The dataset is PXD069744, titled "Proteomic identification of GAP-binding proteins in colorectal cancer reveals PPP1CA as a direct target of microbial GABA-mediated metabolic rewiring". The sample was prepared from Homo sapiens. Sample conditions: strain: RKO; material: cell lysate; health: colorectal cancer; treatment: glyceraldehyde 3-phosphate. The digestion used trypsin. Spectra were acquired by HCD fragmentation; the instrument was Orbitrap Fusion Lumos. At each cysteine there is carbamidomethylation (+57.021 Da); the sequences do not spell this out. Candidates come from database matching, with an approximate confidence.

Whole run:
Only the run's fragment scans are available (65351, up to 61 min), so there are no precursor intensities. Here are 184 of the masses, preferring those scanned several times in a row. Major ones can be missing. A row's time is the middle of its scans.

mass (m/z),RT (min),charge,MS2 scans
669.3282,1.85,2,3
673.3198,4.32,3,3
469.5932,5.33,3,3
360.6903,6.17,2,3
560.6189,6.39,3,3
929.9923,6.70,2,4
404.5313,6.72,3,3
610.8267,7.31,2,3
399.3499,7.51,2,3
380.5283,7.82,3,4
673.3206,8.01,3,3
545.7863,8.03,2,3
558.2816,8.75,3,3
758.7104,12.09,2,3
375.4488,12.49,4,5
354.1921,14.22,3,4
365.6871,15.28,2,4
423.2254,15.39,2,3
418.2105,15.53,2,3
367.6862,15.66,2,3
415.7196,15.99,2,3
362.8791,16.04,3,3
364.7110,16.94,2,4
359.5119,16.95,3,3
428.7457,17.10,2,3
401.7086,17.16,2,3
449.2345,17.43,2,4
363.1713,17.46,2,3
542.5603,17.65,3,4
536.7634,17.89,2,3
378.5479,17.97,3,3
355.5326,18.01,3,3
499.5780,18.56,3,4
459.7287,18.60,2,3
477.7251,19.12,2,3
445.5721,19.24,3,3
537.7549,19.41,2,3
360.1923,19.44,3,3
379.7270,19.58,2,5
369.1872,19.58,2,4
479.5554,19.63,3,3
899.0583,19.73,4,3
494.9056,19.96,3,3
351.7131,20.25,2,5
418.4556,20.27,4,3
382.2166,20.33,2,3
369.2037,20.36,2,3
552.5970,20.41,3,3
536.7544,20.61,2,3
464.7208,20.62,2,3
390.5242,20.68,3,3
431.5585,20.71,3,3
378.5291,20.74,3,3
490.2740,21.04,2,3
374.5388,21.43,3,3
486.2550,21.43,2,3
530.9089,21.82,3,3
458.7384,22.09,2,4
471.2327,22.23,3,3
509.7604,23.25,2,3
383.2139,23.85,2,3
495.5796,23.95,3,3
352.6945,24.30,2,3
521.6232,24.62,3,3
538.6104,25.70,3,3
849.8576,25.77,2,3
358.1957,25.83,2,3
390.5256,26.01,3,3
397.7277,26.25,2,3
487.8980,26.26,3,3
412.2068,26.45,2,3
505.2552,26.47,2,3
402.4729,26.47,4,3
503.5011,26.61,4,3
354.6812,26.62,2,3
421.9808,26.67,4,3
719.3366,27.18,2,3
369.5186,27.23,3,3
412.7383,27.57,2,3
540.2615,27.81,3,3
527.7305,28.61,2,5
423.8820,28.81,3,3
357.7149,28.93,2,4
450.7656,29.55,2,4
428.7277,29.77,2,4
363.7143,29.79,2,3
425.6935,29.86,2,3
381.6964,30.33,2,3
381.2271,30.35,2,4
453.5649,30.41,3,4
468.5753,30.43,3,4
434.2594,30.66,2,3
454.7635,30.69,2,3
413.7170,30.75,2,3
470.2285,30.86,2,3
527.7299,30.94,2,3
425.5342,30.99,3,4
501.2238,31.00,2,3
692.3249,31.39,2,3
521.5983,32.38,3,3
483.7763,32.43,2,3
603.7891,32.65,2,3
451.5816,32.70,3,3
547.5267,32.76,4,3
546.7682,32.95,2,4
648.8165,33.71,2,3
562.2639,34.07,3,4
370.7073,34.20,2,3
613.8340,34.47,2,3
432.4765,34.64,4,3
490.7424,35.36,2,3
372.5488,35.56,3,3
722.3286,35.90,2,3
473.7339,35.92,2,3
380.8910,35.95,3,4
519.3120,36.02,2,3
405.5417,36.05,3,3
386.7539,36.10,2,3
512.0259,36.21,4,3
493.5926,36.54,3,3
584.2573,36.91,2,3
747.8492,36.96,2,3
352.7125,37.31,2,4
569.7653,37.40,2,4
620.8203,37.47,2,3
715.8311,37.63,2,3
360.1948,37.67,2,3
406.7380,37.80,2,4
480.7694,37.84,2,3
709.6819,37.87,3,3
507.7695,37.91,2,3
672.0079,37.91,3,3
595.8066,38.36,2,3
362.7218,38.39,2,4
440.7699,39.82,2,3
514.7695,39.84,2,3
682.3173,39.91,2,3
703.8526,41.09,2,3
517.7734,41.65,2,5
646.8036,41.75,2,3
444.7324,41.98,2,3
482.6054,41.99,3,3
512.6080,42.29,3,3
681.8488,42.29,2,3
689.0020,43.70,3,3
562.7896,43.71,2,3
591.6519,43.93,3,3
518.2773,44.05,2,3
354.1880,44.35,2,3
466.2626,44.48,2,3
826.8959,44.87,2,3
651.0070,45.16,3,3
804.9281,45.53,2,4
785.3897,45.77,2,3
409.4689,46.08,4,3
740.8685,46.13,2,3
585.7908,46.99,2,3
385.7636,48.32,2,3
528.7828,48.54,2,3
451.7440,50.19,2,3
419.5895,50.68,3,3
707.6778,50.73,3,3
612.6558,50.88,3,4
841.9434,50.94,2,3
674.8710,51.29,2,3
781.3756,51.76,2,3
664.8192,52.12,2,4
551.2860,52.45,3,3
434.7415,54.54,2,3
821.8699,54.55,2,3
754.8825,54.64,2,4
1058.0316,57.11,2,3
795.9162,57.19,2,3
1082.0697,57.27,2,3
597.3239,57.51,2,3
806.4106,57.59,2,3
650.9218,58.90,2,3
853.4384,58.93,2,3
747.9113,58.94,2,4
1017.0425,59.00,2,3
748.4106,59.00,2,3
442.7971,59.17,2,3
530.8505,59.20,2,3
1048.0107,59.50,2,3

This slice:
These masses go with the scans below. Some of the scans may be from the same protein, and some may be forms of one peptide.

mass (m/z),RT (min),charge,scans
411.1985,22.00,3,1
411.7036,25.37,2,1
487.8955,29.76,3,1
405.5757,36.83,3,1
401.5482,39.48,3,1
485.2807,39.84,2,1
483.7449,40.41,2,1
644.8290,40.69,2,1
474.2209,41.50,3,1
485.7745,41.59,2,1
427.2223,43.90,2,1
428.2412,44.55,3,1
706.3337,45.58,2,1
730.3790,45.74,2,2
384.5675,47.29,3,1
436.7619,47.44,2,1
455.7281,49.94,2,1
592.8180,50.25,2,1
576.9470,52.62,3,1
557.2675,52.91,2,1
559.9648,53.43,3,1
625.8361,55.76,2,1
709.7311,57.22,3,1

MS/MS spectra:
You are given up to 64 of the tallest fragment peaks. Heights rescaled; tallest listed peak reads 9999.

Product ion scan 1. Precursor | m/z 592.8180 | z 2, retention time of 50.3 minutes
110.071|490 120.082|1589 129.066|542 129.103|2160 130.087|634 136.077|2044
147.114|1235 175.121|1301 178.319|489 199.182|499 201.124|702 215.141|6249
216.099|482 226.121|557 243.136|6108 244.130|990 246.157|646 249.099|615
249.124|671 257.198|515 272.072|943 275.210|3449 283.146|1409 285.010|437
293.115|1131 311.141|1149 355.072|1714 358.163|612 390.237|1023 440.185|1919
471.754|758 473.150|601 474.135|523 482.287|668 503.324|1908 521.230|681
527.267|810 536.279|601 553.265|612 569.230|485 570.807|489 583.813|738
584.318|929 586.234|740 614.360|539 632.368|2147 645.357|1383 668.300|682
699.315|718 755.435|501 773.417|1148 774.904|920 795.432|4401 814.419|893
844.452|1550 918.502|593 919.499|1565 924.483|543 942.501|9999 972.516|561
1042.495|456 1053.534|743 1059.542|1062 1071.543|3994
Peak assignments: 147.114 (y1 +K), 275.210 (y2 +K), 390.237 (y3 +D), 503.324 (y4 +L), 632.368 (y5 +E), 795.432 (y6 +Y), 942.501 (y7 +F), 471.754 (y7(2+)), 1071.543 (y8 +E), 536.279 (y8(2+)), 243.136 (b2 +IE), 553.265 (b4 +FY), 129.103 (y1-18), 130.087 (y1-17), 257.198 (y2-18), 614.360 (y5-18), 924.483 (y7-18), 1053.534 (y8-18), 527.267 (y8-18(2+)), 215.141 (a2), 583.813 (p-18(2+)), 244.130 (int(DK)), 283.146 (int(FY-28)), 293.115 (int(YE)), 311.141 (int(FY)), 358.163 (int(ELD)), 440.185 (int(EFY)), 521.230 (int(YELD)), 569.230 (int(EFYE)), 120.082 (imm(F)), 136.077 (imm(Y)), 584.318 (p-18(2+) isotope)
Sequence: IEFYELDKK, 99%
From: Phosphomannomutase 2 (PMM2, O15305)

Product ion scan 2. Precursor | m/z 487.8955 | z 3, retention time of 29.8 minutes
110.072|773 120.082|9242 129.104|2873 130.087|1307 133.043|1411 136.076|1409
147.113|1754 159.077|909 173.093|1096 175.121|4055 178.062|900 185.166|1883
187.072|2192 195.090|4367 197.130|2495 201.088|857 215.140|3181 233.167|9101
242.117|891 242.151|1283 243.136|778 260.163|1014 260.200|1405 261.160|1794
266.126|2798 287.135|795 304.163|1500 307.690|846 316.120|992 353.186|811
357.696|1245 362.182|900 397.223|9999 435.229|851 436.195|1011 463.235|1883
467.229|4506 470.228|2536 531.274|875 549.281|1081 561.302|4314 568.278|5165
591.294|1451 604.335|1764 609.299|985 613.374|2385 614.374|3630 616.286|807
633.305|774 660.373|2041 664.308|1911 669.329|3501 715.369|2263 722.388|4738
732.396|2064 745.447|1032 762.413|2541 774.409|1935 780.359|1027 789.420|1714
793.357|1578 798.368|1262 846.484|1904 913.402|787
Peak assignments: 175.121 (y1 +R), 304.163 (y2 +E), 467.229 (y3 +Y), 568.278 (y4 +T), 669.329 (y5 +T), 798.368 (y6 +E), 913.402 (y7 +D), 195.090 (b2 +GH), 436.195 (b5 +PGS), 549.281 (b6 +L), 664.308 (b7 +D), 793.357 (b8 +E), 287.135 (y2-17), 780.359 (y6-18), 531.274 (b6-18), 242.117 (int(PGS)), 470.228 (int(PGSLD)), 110.072 (imm(H)), 136.076 (imm(Y))
Sequence: GHPGSLDETTYER, 99%
From: Frataxin, mitochondrial (FXN, Q16595)

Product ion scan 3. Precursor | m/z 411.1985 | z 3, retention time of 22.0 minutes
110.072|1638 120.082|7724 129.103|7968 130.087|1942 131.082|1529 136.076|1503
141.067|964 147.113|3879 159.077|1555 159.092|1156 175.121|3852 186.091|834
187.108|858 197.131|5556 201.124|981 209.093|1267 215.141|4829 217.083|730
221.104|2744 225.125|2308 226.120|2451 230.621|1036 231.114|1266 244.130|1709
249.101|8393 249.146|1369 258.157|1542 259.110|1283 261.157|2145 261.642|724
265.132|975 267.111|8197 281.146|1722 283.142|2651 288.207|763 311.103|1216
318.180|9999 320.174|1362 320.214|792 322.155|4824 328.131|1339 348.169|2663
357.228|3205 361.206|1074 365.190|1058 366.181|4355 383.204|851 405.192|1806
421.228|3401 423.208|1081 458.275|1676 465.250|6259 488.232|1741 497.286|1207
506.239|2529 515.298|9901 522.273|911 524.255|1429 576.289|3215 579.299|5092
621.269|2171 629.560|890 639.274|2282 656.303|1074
Peak assignments: 147.113 (y1 +K), 261.157 (y2 +N), 131.082 (y2(2+)), 318.180 (y3 +G), 465.250 (y4 +F), 405.192 (y7(2+) +TDQ), 267.111 (b2 +EH), 366.181 (b3 +V), 423.208 (b4 +G), 524.255 (b5 +T), 639.274 (b6 +D), 129.103 (y1-18), 130.087 (y1-17), 244.130 (y2-17), 576.289 (y5-17), 249.101 (b2-18), 348.169 (b3-18), 506.239 (b5-18), 621.269 (b6-18), 141.067 (int(GT-18)), 159.077 (int(GT)), 217.083 (int(TD)), 110.072 (imm(H)), 120.082 (imm(F))
Sequence: EHVGTDQFGNK, 99%
From: NADH dehydrogenase [ubiquinone] 1 alpha subcomplex assembly factor 2 (NDUFAF2, Q8N183)

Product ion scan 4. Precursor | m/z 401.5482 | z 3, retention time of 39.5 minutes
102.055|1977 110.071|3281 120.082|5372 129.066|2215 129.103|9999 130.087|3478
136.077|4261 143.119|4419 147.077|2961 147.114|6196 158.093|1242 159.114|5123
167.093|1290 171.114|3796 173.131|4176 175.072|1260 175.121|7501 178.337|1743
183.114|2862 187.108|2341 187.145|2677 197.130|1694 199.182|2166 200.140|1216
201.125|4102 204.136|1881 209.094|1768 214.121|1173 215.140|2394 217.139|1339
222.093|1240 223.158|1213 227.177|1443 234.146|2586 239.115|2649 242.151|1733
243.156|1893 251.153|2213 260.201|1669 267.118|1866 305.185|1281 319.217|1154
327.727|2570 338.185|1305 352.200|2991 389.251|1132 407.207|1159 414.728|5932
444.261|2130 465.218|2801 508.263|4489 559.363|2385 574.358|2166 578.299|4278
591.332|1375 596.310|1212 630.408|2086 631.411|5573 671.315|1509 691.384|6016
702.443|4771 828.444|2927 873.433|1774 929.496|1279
Peak assignments: 147.114 (y1 +K), 234.146 (y2 +S), 305.185 (y3 +A), 465.218 (y4 +C), 578.299 (y5 +L), 691.384 (y6 +L), 828.444 (y7 +H), 414.728 (y7(2+)), 929.496 (y8 +T), 175.072 (b2 +SS), 129.103 (y1-18), 130.087 (y1-17), 147.077 (a2), 338.185 (int(VTH)), 352.200 (int(THL)), 110.071 (imm(H))
Sequence: SSVTHLLCASK, 99%
From: Sodium-coupled neutral amino acid symporter 2 (SLC38A2, Q96QD8)

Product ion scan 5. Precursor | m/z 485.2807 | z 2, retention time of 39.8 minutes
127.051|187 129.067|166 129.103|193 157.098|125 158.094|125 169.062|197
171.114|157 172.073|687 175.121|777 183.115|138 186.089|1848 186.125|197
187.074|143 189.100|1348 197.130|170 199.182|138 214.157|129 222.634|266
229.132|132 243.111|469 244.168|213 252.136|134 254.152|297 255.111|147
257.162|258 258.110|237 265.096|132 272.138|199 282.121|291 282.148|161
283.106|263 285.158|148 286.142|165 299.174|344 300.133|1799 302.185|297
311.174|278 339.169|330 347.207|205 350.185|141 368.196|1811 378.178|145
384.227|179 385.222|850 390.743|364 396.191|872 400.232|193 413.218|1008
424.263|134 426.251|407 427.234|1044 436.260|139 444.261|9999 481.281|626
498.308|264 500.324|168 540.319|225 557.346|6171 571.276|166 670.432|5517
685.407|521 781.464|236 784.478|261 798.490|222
Peak assignments: 175.121 (y1 +R), 347.207 (y3 +TA), 444.261 (y4 +P), 557.346 (y5 +I), 670.432 (y6 +I), 798.490 (y7 +Q), 172.073 (b3 +GGG), 300.133 (b4 +Q), 413.218 (b5 +I), 158.094 (y1-17), 229.132 (y2-17), 426.251 (y4-18), 427.234 (y4-17), 540.319 (y5-17), 781.464 (y7-17), 390.743 (y7-18(2+)), 282.121 (b4-18), 283.106 (b4-17), 396.191 (b5-17), 272.138 (a4), 385.222 (a5), 186.089 (int(GQ)), 243.111 (int(GGQ)), 299.174 (int(GQI))
Sequence: GGGQIIPTAR, 99%
From: Elongation factor 2 (EEF2, P13639) (or a close relative)

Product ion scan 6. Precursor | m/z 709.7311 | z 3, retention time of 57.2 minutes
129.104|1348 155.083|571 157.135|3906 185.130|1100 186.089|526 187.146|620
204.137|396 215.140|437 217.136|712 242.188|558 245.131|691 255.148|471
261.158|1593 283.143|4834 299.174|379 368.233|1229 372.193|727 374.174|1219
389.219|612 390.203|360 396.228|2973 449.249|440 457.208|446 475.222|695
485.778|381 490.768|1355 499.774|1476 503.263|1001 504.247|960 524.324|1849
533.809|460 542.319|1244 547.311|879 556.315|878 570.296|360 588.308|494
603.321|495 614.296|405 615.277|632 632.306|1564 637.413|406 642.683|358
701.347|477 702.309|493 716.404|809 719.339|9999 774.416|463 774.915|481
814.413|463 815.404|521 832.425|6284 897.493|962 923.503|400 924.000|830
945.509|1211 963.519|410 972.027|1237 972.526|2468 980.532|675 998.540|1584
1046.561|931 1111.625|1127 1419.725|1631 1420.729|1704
Peak assignments: 204.137 (y2 +GK), 261.158 (y3 +G), 389.219 (y4 +Q), 504.247 (y5 +N[Deamidated]), 632.306 (y6 +Q), 719.339 (y7 +S), 832.425 (y8 +L), 945.509 (y9 +L), 1046.561 (y10 +T), 588.308 (y11(2+) +E), 1419.725 (y13 +PF), 774.416 (y14(2+) +K), 923.503 (y17(2+) +GQL), 972.027 (y18(2+) +P), 185.130 (b2 +AL), 129.104 (y1-18), 372.193 (y4-17), 615.277 (y6-17), 702.309 (y7-17), 814.413 (y8-18), 815.404 (y8-17), 963.519 (y18-17(2+)), 157.135 (a2), 155.083 (int(PG)), 186.089 (int(GQ)), 187.146 (int(TL-28)), 215.140 (int(TL)), 217.136 (int(PF-28)), 242.188 (int(LK)), 245.131 (int(PF)), 283.143 (int(PGQ)), 299.174 (int(GQL)), 374.174 (int(PFE)), 396.228 (int(LPGQ)), 475.222 (int(PFET)), 524.324 (int(PGQLK)), 774.915 (y14(2+) isotope), 924.000 (y17(2+) isotope), 972.526 (y18(2+) isotope), 1420.729 (y13 isotope)
Sequence: ALPGQLKPFETLLSQN[Deamidated]QGGK, 45% / ALPGQLKPFETLLSQNQ[Deamidated]GGK, 30% / ALPGQLKPFETLLSQ[Deamidated]NQGGK, 15%
From: Glutathione S-transferase P (GSTP1, P09211)

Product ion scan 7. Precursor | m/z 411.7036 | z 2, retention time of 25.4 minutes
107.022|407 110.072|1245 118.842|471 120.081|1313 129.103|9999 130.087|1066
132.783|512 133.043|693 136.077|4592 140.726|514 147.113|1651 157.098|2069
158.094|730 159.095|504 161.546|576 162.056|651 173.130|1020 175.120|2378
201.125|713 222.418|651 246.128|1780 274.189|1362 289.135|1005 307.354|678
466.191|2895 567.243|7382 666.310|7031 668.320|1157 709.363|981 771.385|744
Peak assignments: 175.120 (y1 +R), 466.191 (y3 +CM), 567.243 (y4 +T), 666.310 (y5 +V), 157.098 (b2 +GV), 158.094 (y1-17), 289.135 (y2-17), 129.103 (a2), 173.130 (int(VT-28)), 201.125 (int(VT)), 133.043 (imm(C(cam)))
Sequence: GVVTCMR, 95%
From: Exosome complex component RRP42 (EXOSC7, Q15024)

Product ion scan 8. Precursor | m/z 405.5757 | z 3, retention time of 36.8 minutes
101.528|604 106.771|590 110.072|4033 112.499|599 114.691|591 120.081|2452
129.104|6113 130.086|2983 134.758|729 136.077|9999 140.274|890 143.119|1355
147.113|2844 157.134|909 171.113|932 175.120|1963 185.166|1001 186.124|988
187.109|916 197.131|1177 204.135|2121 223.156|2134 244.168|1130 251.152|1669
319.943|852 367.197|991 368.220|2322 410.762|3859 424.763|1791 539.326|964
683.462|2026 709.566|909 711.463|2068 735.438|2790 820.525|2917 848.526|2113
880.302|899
Peak assignments: 147.113 (y1 +K), 204.135 (y2 +G), 367.197 (y3 +Y), 539.326 (y10(2+)), 251.152 (b2 +HL), 735.438 (b7), 368.220 (b7(2+)), 848.526 (b8 +L), 424.763 (b8(2+)), 129.104 (y1-18), 130.086 (y1-17), 186.124 (y2-18), 187.109 (y2-17), 223.156 (a2), 820.525 (a8), 143.119 (int(LG-28)), 171.113 (int(LG)), 110.072 (imm(H)), 136.077 (imm(Y))
Sequence: HLGRTLGLYGK, 99%
From: Glutathione S-transferase P (GSTP1, P09211)

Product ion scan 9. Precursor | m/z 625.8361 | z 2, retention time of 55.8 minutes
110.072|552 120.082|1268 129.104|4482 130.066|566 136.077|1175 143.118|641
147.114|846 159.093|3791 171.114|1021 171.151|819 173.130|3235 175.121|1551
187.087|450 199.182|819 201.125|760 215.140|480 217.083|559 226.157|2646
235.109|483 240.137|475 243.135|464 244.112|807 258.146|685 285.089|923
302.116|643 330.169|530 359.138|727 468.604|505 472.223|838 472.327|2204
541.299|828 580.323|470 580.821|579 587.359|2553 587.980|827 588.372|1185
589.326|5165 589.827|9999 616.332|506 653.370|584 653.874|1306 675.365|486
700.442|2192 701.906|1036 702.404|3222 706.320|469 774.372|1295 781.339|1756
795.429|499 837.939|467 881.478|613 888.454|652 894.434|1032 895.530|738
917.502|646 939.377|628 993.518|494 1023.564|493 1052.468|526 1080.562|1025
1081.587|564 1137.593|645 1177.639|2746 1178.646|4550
Peak assignments: 147.114 (y1 +K), 795.429 (y7), 1080.562 (y10 +GDL), 1137.593 (y11 +G), 171.114 (b2 +LG), 129.104 (y1-18), 143.118 (a2), 136.077 (imm(Y))
Sequence: LGGDLGTYVIN[Deamidated]K, 40%
From: Frataxin, mitochondrial (FXN, Q16595), if the peptide is right

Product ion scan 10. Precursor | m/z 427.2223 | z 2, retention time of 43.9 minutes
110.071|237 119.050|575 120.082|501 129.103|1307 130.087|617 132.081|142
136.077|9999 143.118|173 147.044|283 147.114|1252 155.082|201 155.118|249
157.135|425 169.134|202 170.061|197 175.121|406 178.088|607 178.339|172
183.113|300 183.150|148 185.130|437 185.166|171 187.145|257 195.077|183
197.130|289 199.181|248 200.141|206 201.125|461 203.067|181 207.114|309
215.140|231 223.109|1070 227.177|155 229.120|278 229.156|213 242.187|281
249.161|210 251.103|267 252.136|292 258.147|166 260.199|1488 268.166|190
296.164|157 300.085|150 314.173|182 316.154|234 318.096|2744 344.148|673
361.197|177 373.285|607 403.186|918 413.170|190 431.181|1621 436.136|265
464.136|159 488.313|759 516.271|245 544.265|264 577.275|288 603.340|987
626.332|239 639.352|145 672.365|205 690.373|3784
Peak assignments: 147.114 (y1 +K), 260.199 (y2 +L), 373.285 (y3 +L), 488.313 (y4 +D), 603.340 (y5 +D), 690.373 (y6 +S), 251.103 (b2 +YS), 129.103 (y1-18), 130.087 (y1-17), 242.187 (y2-18), 672.365 (y6-18), 223.109 (a2), 199.181 (int(LL-28)), 201.125 (int(DL-28)), 203.067 (int(SD)), 227.177 (int(LL)), 229.120 (int(DL)), 300.085 (int(SDD-18)), 318.096 (int(SDD)), 344.148 (int(DDL)), 431.181 (int(SDDL)), 136.077 (imm(Y))
Sequence: YSDDLLK, 99%
From: Queuosine 5'-phosphate N-glycosylase/hydrolase (QNG1, Q5T6V5)

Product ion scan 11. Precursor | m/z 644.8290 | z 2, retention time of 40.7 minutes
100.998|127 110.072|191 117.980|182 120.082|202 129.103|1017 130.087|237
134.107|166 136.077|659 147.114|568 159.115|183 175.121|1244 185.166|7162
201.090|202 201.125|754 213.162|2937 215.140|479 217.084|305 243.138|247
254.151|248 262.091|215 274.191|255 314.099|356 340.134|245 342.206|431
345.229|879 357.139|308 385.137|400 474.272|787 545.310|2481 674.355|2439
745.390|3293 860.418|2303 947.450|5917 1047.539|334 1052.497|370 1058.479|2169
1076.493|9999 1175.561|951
Peak assignments: 175.121 (y1 +R), 274.191 (y2 +V), 345.229 (y3 +A), 474.272 (y4 +E), 545.310 (y5 +A), 674.355 (y6 +E), 745.390 (y7 +A), 860.418 (y8 +D), 947.450 (y9 +S), 1076.493 (y10 +E), 1175.561 (y11 +V), 213.162 (b2 +LV), 342.206 (b3 +E), 1058.479 (y10-18), 185.166 (a2), 201.090 (int(AE)), 217.084 (int(ES))
Sequence: LVESDAEAEAVR, 99%
From: Crooked neck-like protein 1 (CRNKL1, Q9BZJ0)

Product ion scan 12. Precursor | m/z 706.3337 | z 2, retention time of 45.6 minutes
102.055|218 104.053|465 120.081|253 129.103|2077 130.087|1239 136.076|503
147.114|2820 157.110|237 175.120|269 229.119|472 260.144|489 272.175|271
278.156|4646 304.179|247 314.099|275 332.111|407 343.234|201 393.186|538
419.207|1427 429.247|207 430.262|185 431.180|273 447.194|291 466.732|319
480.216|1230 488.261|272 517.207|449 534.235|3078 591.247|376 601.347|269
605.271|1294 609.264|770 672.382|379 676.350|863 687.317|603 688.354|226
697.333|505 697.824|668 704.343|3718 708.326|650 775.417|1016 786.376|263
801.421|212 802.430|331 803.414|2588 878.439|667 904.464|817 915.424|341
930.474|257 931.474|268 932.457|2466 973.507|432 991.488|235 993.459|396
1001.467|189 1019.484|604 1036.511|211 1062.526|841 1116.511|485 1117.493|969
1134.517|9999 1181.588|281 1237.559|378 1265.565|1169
Peak assignments: 147.114 (y1 +K), 278.156 (y2 +M), 393.186 (y3 +D), 480.216 (y4 +S), 609.264 (y5 +Q[Deamidated]), 708.326 (y6 +V), 878.439 (y8 +AV), 993.459 (y9 +D), 304.179 (b2 +RF), 419.207 (b3 +D), 534.235 (b4 +D), 605.271 (b5 +A), 704.343 (b6 +V), 803.414 (b7 +V), 932.457 (b8 +Q[Deamidated]), 466.732 (b8(2+)), 1019.484 (b9 +S), 1134.517 (b10 +D), 1265.565 (b11 +M), 129.103 (y1-18), 130.087 (y1-17), 260.144 (y2-18), 591.247 (y5-18), 1237.559 (y11-18), 517.207 (b4-17), 687.317 (b6-17), 915.424 (b8-17), 1116.511 (b10-18), 1117.493 (b10-17), 676.350 (a6), 775.417 (a7), 904.464 (a8), 991.488 (a9), 697.333 (p-18(2+)), 697.824 (p-17(2+)), 229.119 (int(VQ[Deamidated])), 314.099 (int(Q[Deamidated]SD-18)), 332.111 (int(Q[Deamidated]SD)), 431.180 (int(VQ[Deamidated]SD)), 104.053 (imm(M)), 120.081 (imm(F))
Sequence: RFDDAVVQ[Deamidated]SDMK, 99%
From: Heat shock cognate 71 kDa protein (HSPA8, P11142)

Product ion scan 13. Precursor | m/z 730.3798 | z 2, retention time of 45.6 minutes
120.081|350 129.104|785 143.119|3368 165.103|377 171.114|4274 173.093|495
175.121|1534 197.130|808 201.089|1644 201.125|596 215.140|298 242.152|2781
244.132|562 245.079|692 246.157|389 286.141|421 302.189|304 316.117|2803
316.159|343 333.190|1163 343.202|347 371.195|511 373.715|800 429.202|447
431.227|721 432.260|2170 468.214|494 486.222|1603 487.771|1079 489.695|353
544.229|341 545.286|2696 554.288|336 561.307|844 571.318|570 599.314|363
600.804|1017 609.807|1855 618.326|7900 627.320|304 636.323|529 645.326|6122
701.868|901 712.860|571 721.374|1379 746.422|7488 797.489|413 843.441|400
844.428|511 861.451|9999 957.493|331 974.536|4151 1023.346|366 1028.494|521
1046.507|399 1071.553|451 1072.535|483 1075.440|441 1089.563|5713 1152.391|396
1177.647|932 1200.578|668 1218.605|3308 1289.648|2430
Peak assignments: 175.121 (y1 +R), 246.157 (y2 +A), 333.190 (y3 +S), 432.260 (y4 +V), 561.307 (y5 +E), 618.326 (y6 +G), 746.422 (y7 +K), 373.715 (y7(2+)), 861.451 (y8 +D), 431.227 (y8(2+)), 974.536 (y9 +I), 487.771 (y9(2+)), 1089.563 (y10 +D), 545.286 (y10(2+)), 1218.605 (y11 +E), 609.807 (y11(2+)), 1289.648 (y12 +A), 645.326 (y12(2+)), 701.868 (y13(2+) +L), 171.114 (b2 +GL), 242.152 (b3 +A), 371.195 (b4 +E), 486.222 (b5 +D), 599.314 (b6 +I), 1028.494 (b10), 843.441 (y8-18), 844.428 (y8-17), 1071.553 (y10-18), 1072.535 (y10-17), 600.804 (y11-18(2+)), 636.323 (y12-18(2+)), 468.214 (b5-18), 143.119 (a2), 343.202 (a4), 571.318 (a6), 721.374 (p-18(2+)), 173.093 (int(AE-28)), 201.089 (int(AE)), 244.132 (int(DK)), 245.079 (int(ED)), 286.141 (int(GEV)), 316.117 (int(AED)), 429.202 (int(LAED))
Sequence: GLAEDIDKGEVSAR, 99%
From: Elongation factor 2 (EEF2, P13639)

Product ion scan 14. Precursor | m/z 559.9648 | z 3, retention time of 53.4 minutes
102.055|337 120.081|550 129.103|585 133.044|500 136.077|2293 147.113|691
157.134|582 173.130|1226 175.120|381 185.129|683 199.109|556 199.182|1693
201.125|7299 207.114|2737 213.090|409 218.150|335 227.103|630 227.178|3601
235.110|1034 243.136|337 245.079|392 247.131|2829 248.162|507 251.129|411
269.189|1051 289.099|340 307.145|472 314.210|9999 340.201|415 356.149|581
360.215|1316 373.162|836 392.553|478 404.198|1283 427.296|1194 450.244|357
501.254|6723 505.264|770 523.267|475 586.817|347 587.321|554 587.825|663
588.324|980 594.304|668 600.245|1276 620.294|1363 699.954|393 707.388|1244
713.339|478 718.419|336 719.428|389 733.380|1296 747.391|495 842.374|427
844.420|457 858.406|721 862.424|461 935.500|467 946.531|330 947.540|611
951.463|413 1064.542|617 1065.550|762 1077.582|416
Peak assignments: 147.113 (y1 +K), 307.145 (y2 +C), 404.198 (y3 +P), 501.254 (y4 +P), 251.129 (y4(2+)), 858.406 (y7 +DEL), 185.129 (b2 +IA), 594.304 (b6), 707.388 (b7 +I), 935.500 (b9 +ID), 1064.542 (b10 +E), 129.103 (y1-18), 157.134 (a2), 102.055 (imm(E)), 133.044 (imm(C(cam))), 1065.550 (b10 isotope)
Sequence: IATGHNIIDELPPCK, 99%
From: Synaptophysin-like protein 1 (SYPL1, Q16563)

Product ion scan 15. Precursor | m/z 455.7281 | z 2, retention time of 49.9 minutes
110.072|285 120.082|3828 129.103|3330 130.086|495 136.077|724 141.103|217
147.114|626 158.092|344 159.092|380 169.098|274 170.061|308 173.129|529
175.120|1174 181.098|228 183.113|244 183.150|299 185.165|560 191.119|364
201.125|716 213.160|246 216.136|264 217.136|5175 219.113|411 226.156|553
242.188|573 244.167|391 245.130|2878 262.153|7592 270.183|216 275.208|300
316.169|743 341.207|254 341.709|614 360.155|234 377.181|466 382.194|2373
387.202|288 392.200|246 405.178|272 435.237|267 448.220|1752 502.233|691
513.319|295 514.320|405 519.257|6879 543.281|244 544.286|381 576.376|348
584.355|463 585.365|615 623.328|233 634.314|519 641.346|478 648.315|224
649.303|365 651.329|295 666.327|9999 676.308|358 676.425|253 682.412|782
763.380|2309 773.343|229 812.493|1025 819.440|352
Peak assignments: 175.120 (y1 +R), 262.153 (y2 +S), 377.181 (y3 +N[Deamidated]), 448.220 (y4 +A), 519.257 (y5 +A), 666.327 (y6 +F), 763.380 (y7 +P), 382.194 (y7(2+)), 245.130 (b2 +FP), 392.200 (b3 +F), 649.303 (b6 +AAN[Deamidated]), 158.092 (y1-17), 360.155 (y3-17), 502.233 (y5-17), 648.315 (y6-18), 217.136 (a2), 191.119 (int(FA-28)), 219.113 (int(FA)), 316.169 (int(PFA)), 405.178 (int(FAAN[Deamidated])), 120.082 (imm(F))
Sequence: FPFAAN[Deamidated]SR, 99%
From: Dihydrolipoyl dehydrogenase, mitochondrial (DLD, P09622)

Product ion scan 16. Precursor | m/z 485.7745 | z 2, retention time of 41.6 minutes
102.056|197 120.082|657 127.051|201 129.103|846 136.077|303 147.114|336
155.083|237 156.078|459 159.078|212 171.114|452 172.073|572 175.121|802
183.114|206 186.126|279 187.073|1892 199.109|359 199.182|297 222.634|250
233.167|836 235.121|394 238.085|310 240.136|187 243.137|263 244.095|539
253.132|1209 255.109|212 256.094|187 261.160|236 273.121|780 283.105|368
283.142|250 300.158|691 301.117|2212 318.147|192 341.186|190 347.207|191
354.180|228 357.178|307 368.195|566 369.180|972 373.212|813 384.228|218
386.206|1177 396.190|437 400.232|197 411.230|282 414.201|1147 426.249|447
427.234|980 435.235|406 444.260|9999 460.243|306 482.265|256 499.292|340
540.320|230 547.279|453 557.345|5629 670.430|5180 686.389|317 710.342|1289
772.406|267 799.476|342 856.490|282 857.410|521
Compared with scan 5, the neutral mass is about 0.99 Da heavier. Shared peaks include that scan's b3, y1, y3, y4, y5 and y6. Shifted by that mass: scan 5's b4 to 301.117, b5 to 414.201, y7 to 799.476.
Peak assignments: 175.121 (y1 +R), 347.207 (y3 +TA), 444.260 (y4 +P), 557.345 (y5 +I), 670.430 (y6 +I), 799.476 (y7 +Q[Deamidated]), 856.490 (y8 +G), 172.073 (b3 +GGG), 301.117 (b4 +Q[Deamidated]), 414.201 (b5 +I), 426.249 (y4-18), 427.234 (y4-17), 540.320 (y5-17), 283.105 (b4-18), 396.190 (b5-18), 273.121 (a4), 386.206 (a5), 159.078 (int(GQ[Deamidated]-28)), 171.114 (int(PT-28)), 187.073 (int(GQ[Deamidated])), 199.109 (int(PT)), 243.137 (int(Q[Deamidated]I)), 244.095 (int(GGQ[Deamidated])), 300.158 (int(GQ[Deamidated]I)), 357.178 (int(GGQ[Deamidated]I))
Sequence: GGGQ[Deamidated]IIPTAR, 99%
From: Elongation factor 2 (EEF2, P13639) (or a close relative)

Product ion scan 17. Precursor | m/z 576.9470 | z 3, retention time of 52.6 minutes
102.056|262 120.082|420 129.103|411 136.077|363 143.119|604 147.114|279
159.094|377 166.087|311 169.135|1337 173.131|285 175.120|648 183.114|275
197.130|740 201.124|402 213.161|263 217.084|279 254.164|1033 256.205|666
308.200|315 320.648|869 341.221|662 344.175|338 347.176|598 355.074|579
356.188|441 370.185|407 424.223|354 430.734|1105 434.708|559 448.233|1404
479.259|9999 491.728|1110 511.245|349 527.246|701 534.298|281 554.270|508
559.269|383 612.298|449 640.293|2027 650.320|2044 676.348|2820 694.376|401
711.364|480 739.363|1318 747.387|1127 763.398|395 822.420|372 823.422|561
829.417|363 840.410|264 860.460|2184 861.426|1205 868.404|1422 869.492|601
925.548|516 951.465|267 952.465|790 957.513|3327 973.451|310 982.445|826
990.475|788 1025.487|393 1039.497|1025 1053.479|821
Peak assignments: 175.120 (y1 +R), 448.233 (y3 +SW), 676.348 (y5 +VE), 747.387 (y6 +A), 861.426 (y7 +N), 990.475 (y8 +E), 254.164 (b2 +PR), 511.245 (b4 +PC), 640.293 (b5 +E), 320.648 (b5(2+)), 739.363 (b6 +V), 370.185 (b6(2+)), 868.404 (b7 +E), 434.708 (b7(2+)), 982.445 (b8 +N), 491.728 (b8(2+)), 1053.479 (b9 +A), 527.246 (b9(2+)), 344.175 (y2-17), 559.269 (y4-18), 973.451 (y8-17), 612.298 (a5), 711.364 (a6), 840.410 (a7), 1025.487 (a9), 102.056 (imm(E)), 159.094 (imm(W))
Sequence: PRPCEVENAVESWR, 99%
From: F-actin-capping protein subunit alpha-2 (CAPZA2, P47755)

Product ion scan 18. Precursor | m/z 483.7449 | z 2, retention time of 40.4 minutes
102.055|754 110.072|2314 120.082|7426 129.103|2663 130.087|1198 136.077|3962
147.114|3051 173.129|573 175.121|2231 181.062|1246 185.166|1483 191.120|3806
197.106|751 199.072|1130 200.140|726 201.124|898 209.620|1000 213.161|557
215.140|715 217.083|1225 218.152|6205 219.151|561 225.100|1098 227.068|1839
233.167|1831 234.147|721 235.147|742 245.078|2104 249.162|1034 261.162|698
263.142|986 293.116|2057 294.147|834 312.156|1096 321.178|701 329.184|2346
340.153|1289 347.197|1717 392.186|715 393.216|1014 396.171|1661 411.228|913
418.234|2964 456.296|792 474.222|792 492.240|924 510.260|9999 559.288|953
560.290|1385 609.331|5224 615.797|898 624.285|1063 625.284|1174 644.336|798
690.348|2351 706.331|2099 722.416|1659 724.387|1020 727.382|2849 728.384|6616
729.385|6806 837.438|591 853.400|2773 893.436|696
Peak assignments: 147.114 (y1 +K), 218.152 (y2 +A), 347.197 (y3 +Q[Deamidated]), 510.260 (y4 +Y), 609.331 (y5 +V), 722.416 (y6 +L), 837.438 (y7 +D), 245.078 (b2 +ED), 129.103 (y1-18), 130.087 (y1-17), 200.140 (y2-18), 201.124 (y2-17), 329.184 (y3-18), 227.068 (b2-18), 340.153 (b3-18), 102.055 (a1), 217.083 (a2), 392.186 (int(VYQ[Deamidated])), 136.077 (imm(Y))
Sequence: EDLVYQ[Deamidated]AK, 99%
From: 14-3-3 protein epsilon (YWHAE, P62258)

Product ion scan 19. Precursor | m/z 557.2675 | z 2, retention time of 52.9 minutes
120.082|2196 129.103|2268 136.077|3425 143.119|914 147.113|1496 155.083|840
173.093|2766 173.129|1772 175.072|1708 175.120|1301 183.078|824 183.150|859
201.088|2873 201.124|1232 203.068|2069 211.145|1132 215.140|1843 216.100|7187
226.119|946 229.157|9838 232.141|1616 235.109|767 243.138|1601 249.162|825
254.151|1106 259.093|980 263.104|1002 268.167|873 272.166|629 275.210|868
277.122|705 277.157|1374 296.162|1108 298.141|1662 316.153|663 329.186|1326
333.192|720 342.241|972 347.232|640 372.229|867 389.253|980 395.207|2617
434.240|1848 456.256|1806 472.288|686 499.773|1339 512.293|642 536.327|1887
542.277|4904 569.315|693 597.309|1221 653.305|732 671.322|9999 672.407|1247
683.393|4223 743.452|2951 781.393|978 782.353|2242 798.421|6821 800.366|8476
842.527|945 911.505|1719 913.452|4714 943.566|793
Peak assignments: 175.120 (y1 +R), 232.141 (y2 +G), 395.207 (y3 +Y), 542.277 (y4 +F), 671.322 (y5 +E), 800.366 (y6 +E), 913.452 (y7 +L), 201.088 (b2 +EA), 653.305 (y5-18), 782.353 (y6-18), 183.078 (b2-18), 296.162 (b3-18), 173.093 (a2), 120.082 (imm(F)), 136.077 (imm(Y))
Sequence: EALEEFYGR, 99%
From: Diphthine methyl ester synthase (DPH5, Q9H2P9)
Another precursor seems to contribute: DSLDFFNKK (2+), giving 147.113 (y1), 203.068 (b2), 275.210 (y2), 316.153 (b3), 389.253 (y3), 536.327 (y4), 683.393 (y5), 798.421 (y6), 911.505 (y7)

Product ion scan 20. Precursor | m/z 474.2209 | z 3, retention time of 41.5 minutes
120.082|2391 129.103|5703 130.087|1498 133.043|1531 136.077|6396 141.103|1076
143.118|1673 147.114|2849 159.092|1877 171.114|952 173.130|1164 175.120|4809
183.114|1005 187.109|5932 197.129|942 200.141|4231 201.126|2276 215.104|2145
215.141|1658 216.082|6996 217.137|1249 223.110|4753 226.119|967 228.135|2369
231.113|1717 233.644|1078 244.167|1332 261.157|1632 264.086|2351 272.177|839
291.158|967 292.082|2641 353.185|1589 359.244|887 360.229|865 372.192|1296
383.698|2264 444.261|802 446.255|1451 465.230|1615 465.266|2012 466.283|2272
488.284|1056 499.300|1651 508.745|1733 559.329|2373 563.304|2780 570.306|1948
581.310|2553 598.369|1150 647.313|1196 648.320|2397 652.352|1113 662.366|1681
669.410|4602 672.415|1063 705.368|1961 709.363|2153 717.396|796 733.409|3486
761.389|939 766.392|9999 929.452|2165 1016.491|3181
Peak assignments: 175.120 (y1 +R), 466.283 (y3 +YK), 233.644 (y3(2+)), 581.310 (y4 +D), 291.158 (y4(2+)), 652.352 (y5 +A), 709.363 (y6 +G), 766.392 (y7 +G), 383.698 (y7(2+)), 929.452 (y8 +Y), 465.230 (y8(2+)), 1016.491 (y9 +S), 508.745 (y9(2+)), 292.082 (b2 +CM), 563.304 (y4-18), 133.043 (a1), 264.086 (a2), 136.077 (imm(Y))
Sequence: CMISYGGADYKR, 99%
From: Programmed cell death 1 ligand 1 (CD274, Q9NZQ7)

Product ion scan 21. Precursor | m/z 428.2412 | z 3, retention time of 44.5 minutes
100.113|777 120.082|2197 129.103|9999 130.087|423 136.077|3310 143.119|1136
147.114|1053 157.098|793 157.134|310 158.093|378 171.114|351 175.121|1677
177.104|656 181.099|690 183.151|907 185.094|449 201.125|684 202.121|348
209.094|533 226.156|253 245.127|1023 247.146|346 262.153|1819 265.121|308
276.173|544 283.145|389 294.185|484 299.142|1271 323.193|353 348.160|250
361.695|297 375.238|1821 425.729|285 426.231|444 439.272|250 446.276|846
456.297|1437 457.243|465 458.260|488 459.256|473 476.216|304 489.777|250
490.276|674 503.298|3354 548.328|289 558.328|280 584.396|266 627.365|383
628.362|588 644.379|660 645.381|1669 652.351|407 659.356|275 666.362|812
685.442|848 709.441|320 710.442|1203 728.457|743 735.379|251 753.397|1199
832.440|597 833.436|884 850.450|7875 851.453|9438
Peak assignments: 175.121 (y1 +R), 262.153 (y2 +S), 375.238 (y3 +I), 446.276 (y4 +A), 503.298 (y5 +G), 666.362 (y6 +Y), 753.397 (y7 +S), 850.450 (y8 +P), 425.729 (y8(2+)), 489.777 (y9(2+) +K), 157.098 (b2 +VG), 158.093 (y1-17), 245.127 (y2-17), 735.379 (y7-18), 832.440 (y8-18), 129.103 (a2), 276.173 (a3), 185.094 (int(PS)), 201.125 (int(IS)), 226.156 (int(KP)), 348.160 (int(PSY)), 476.216 (int(PSYGA)), 120.082 (imm(F)), 136.077 (imm(Y)), 426.231 (y8(2+) isotope), 490.276 (y9(2+) isotope), 851.453 (y8 isotope)
Sequence: VGFKPSYGAISR isolated at M+1, 90% / KFVGAANYREK, 5%

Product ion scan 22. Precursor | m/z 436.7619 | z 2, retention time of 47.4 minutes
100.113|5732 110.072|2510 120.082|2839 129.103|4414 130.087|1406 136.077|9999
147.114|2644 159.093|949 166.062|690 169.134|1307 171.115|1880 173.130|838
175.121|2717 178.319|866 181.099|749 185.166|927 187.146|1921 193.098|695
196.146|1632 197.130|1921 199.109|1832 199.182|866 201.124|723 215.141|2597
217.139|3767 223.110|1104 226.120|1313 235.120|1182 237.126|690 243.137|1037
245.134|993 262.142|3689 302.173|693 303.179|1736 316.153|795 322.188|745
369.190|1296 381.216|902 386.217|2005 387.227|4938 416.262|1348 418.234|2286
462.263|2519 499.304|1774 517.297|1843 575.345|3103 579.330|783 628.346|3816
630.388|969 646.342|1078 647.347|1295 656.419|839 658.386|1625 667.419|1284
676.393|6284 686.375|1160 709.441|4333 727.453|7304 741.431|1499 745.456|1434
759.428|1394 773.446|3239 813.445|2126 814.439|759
Peak assignments: 147.114 (y1 +K), 262.142 (y2 +N[Deamidated]), 462.263 (y4 +SI), 575.345 (y5 +I), 676.393 (y6 +T), 773.446 (y7 +P), 387.227 (y7(2+)), 197.130 (b2 +VP), 129.103 (y1-18), 130.087 (y1-17), 658.386 (y6-18), 169.134 (a2), 302.173 (int(TIS)), 316.153 (int(SIN[Deamidated]))
Sequence: VPTISIN[Deamidated]K, 99%
From: Adenylyl cyclase-associated protein 1 (CAP1, Q01518) (or a close relative)

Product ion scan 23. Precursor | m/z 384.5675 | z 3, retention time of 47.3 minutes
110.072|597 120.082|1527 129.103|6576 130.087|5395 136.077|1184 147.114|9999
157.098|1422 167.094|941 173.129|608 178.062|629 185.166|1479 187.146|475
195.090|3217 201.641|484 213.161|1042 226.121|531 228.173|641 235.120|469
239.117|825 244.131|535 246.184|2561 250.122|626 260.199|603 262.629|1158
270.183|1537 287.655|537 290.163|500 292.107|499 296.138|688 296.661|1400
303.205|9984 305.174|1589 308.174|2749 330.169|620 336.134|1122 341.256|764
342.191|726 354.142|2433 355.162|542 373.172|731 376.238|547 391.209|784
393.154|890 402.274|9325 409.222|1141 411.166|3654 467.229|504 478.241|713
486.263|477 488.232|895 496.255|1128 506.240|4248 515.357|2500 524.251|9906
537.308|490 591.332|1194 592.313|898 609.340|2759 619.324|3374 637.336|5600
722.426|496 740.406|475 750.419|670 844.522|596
Peak assignments: 147.114 (y1 +K), 246.184 (y2 +V), 303.205 (y3 +G), 402.274 (y4 +V), 201.641 (y4(2+)), 515.357 (y5 +L), 844.522 (y8 +TDI), 308.174 (b3 +LGH), 409.222 (b4 +T), 524.251 (b5 +D), 262.629 (b5(2+)), 637.336 (b6 +I), 750.419 (b7 +L), 129.103 (y1-18), 130.087 (y1-17), 228.173 (y2-18), 290.163 (b3-18), 391.209 (b4-18), 506.240 (b5-18), 619.324 (b6-18), 496.255 (a5), 609.340 (a6), 722.426 (a7), 157.098 (int(VG)), 167.094 (int(GH-28)), 185.166 (int(LV-28)), 195.090 (int(GH)), 213.161 (int(LV)), 239.117 (int(HT)), 270.183 (int(LVG)), 296.138 (int(GHT)), 330.169 (int(TDI)), 336.134 (int(HTD-18)), 354.142 (int(HTD)), 411.166 (int(GHTD)), 467.229 (int(HTDI)), 110.072 (imm(H))
Sequence: LGHTDILVGVK, 99%
From: Exosome complex component RRP42 (EXOSC7, Q15024)

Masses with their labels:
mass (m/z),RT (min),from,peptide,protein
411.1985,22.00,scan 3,EHVGTDQFGNK,NDUFAF2
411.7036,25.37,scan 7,GVVTCMR,EXOSC7
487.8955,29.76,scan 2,GHPGSLDETTYER,FXN
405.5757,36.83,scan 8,HLGRTLGLYGK,GSTP1
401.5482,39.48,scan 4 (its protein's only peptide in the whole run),SSVTHLLCASK,SLC38A2 (rests on one peptide)
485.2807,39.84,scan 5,GGGQIIPTAR,EEF2 (or a close relative)
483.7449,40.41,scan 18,EDLVYQ[Deamidated]AK,YWHAE
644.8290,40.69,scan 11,LVESDAEAEAVR,CRNKL1
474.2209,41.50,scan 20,CMISYGGADYKR,CD274
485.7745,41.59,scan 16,GGGQ[Deamidated]IIPTAR,EEF2 (or a close relative)
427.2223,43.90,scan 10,YSDDLLK,QNG1
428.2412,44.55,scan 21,VGFKPSYGAISR isolated at M+1,-
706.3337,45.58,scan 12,RFDDAVVQ[Deamidated]SDMK,HSPA8
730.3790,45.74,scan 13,GLAEDIDKGEVSAR,EEF2
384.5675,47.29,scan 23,LGHTDILVGVK,EXOSC7
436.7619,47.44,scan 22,VPTISIN[Deamidated]K,CAP1 (or a close relative)
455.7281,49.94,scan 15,FPFAAN[Deamidated]SR,DLD
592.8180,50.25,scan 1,IEFYELDKK,PMM2
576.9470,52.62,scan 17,PRPCEVENAVESWR,CAPZA2
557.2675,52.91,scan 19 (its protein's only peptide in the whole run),EALEEFYGR,DPH5 (rests on one peptide)
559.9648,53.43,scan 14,IATGHNIIDELPPCK,SYPL1
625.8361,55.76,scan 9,LGGDLGTYVIN[Deamidated]K (only a guess),"FXN, if the peptide is right"
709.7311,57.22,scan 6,ALPGQLKPFETLLSQN[Deamidated]QGGK (site uncertain),GSTP1

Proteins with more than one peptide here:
- Scans 5, 13 and 16: 2 peptides of Elongation factor 2 (EEF2, P13639). These scans cover residues 612-625 and 717-726 of its 858 residues. 1 of the peptides could also come from a close relative.
- Scans 6 and 8: 2 peptides of Glutathione S-transferase P (GSTP1, P09211). These scans cover residues 72-82 and 122-141 of its 210 residues.
- Scans 7 and 23: 2 peptides of Exosome complex component RRP42 (EXOSC7, Q15024). These scans cover residues 53-63 and 234-240 of its 291 residues.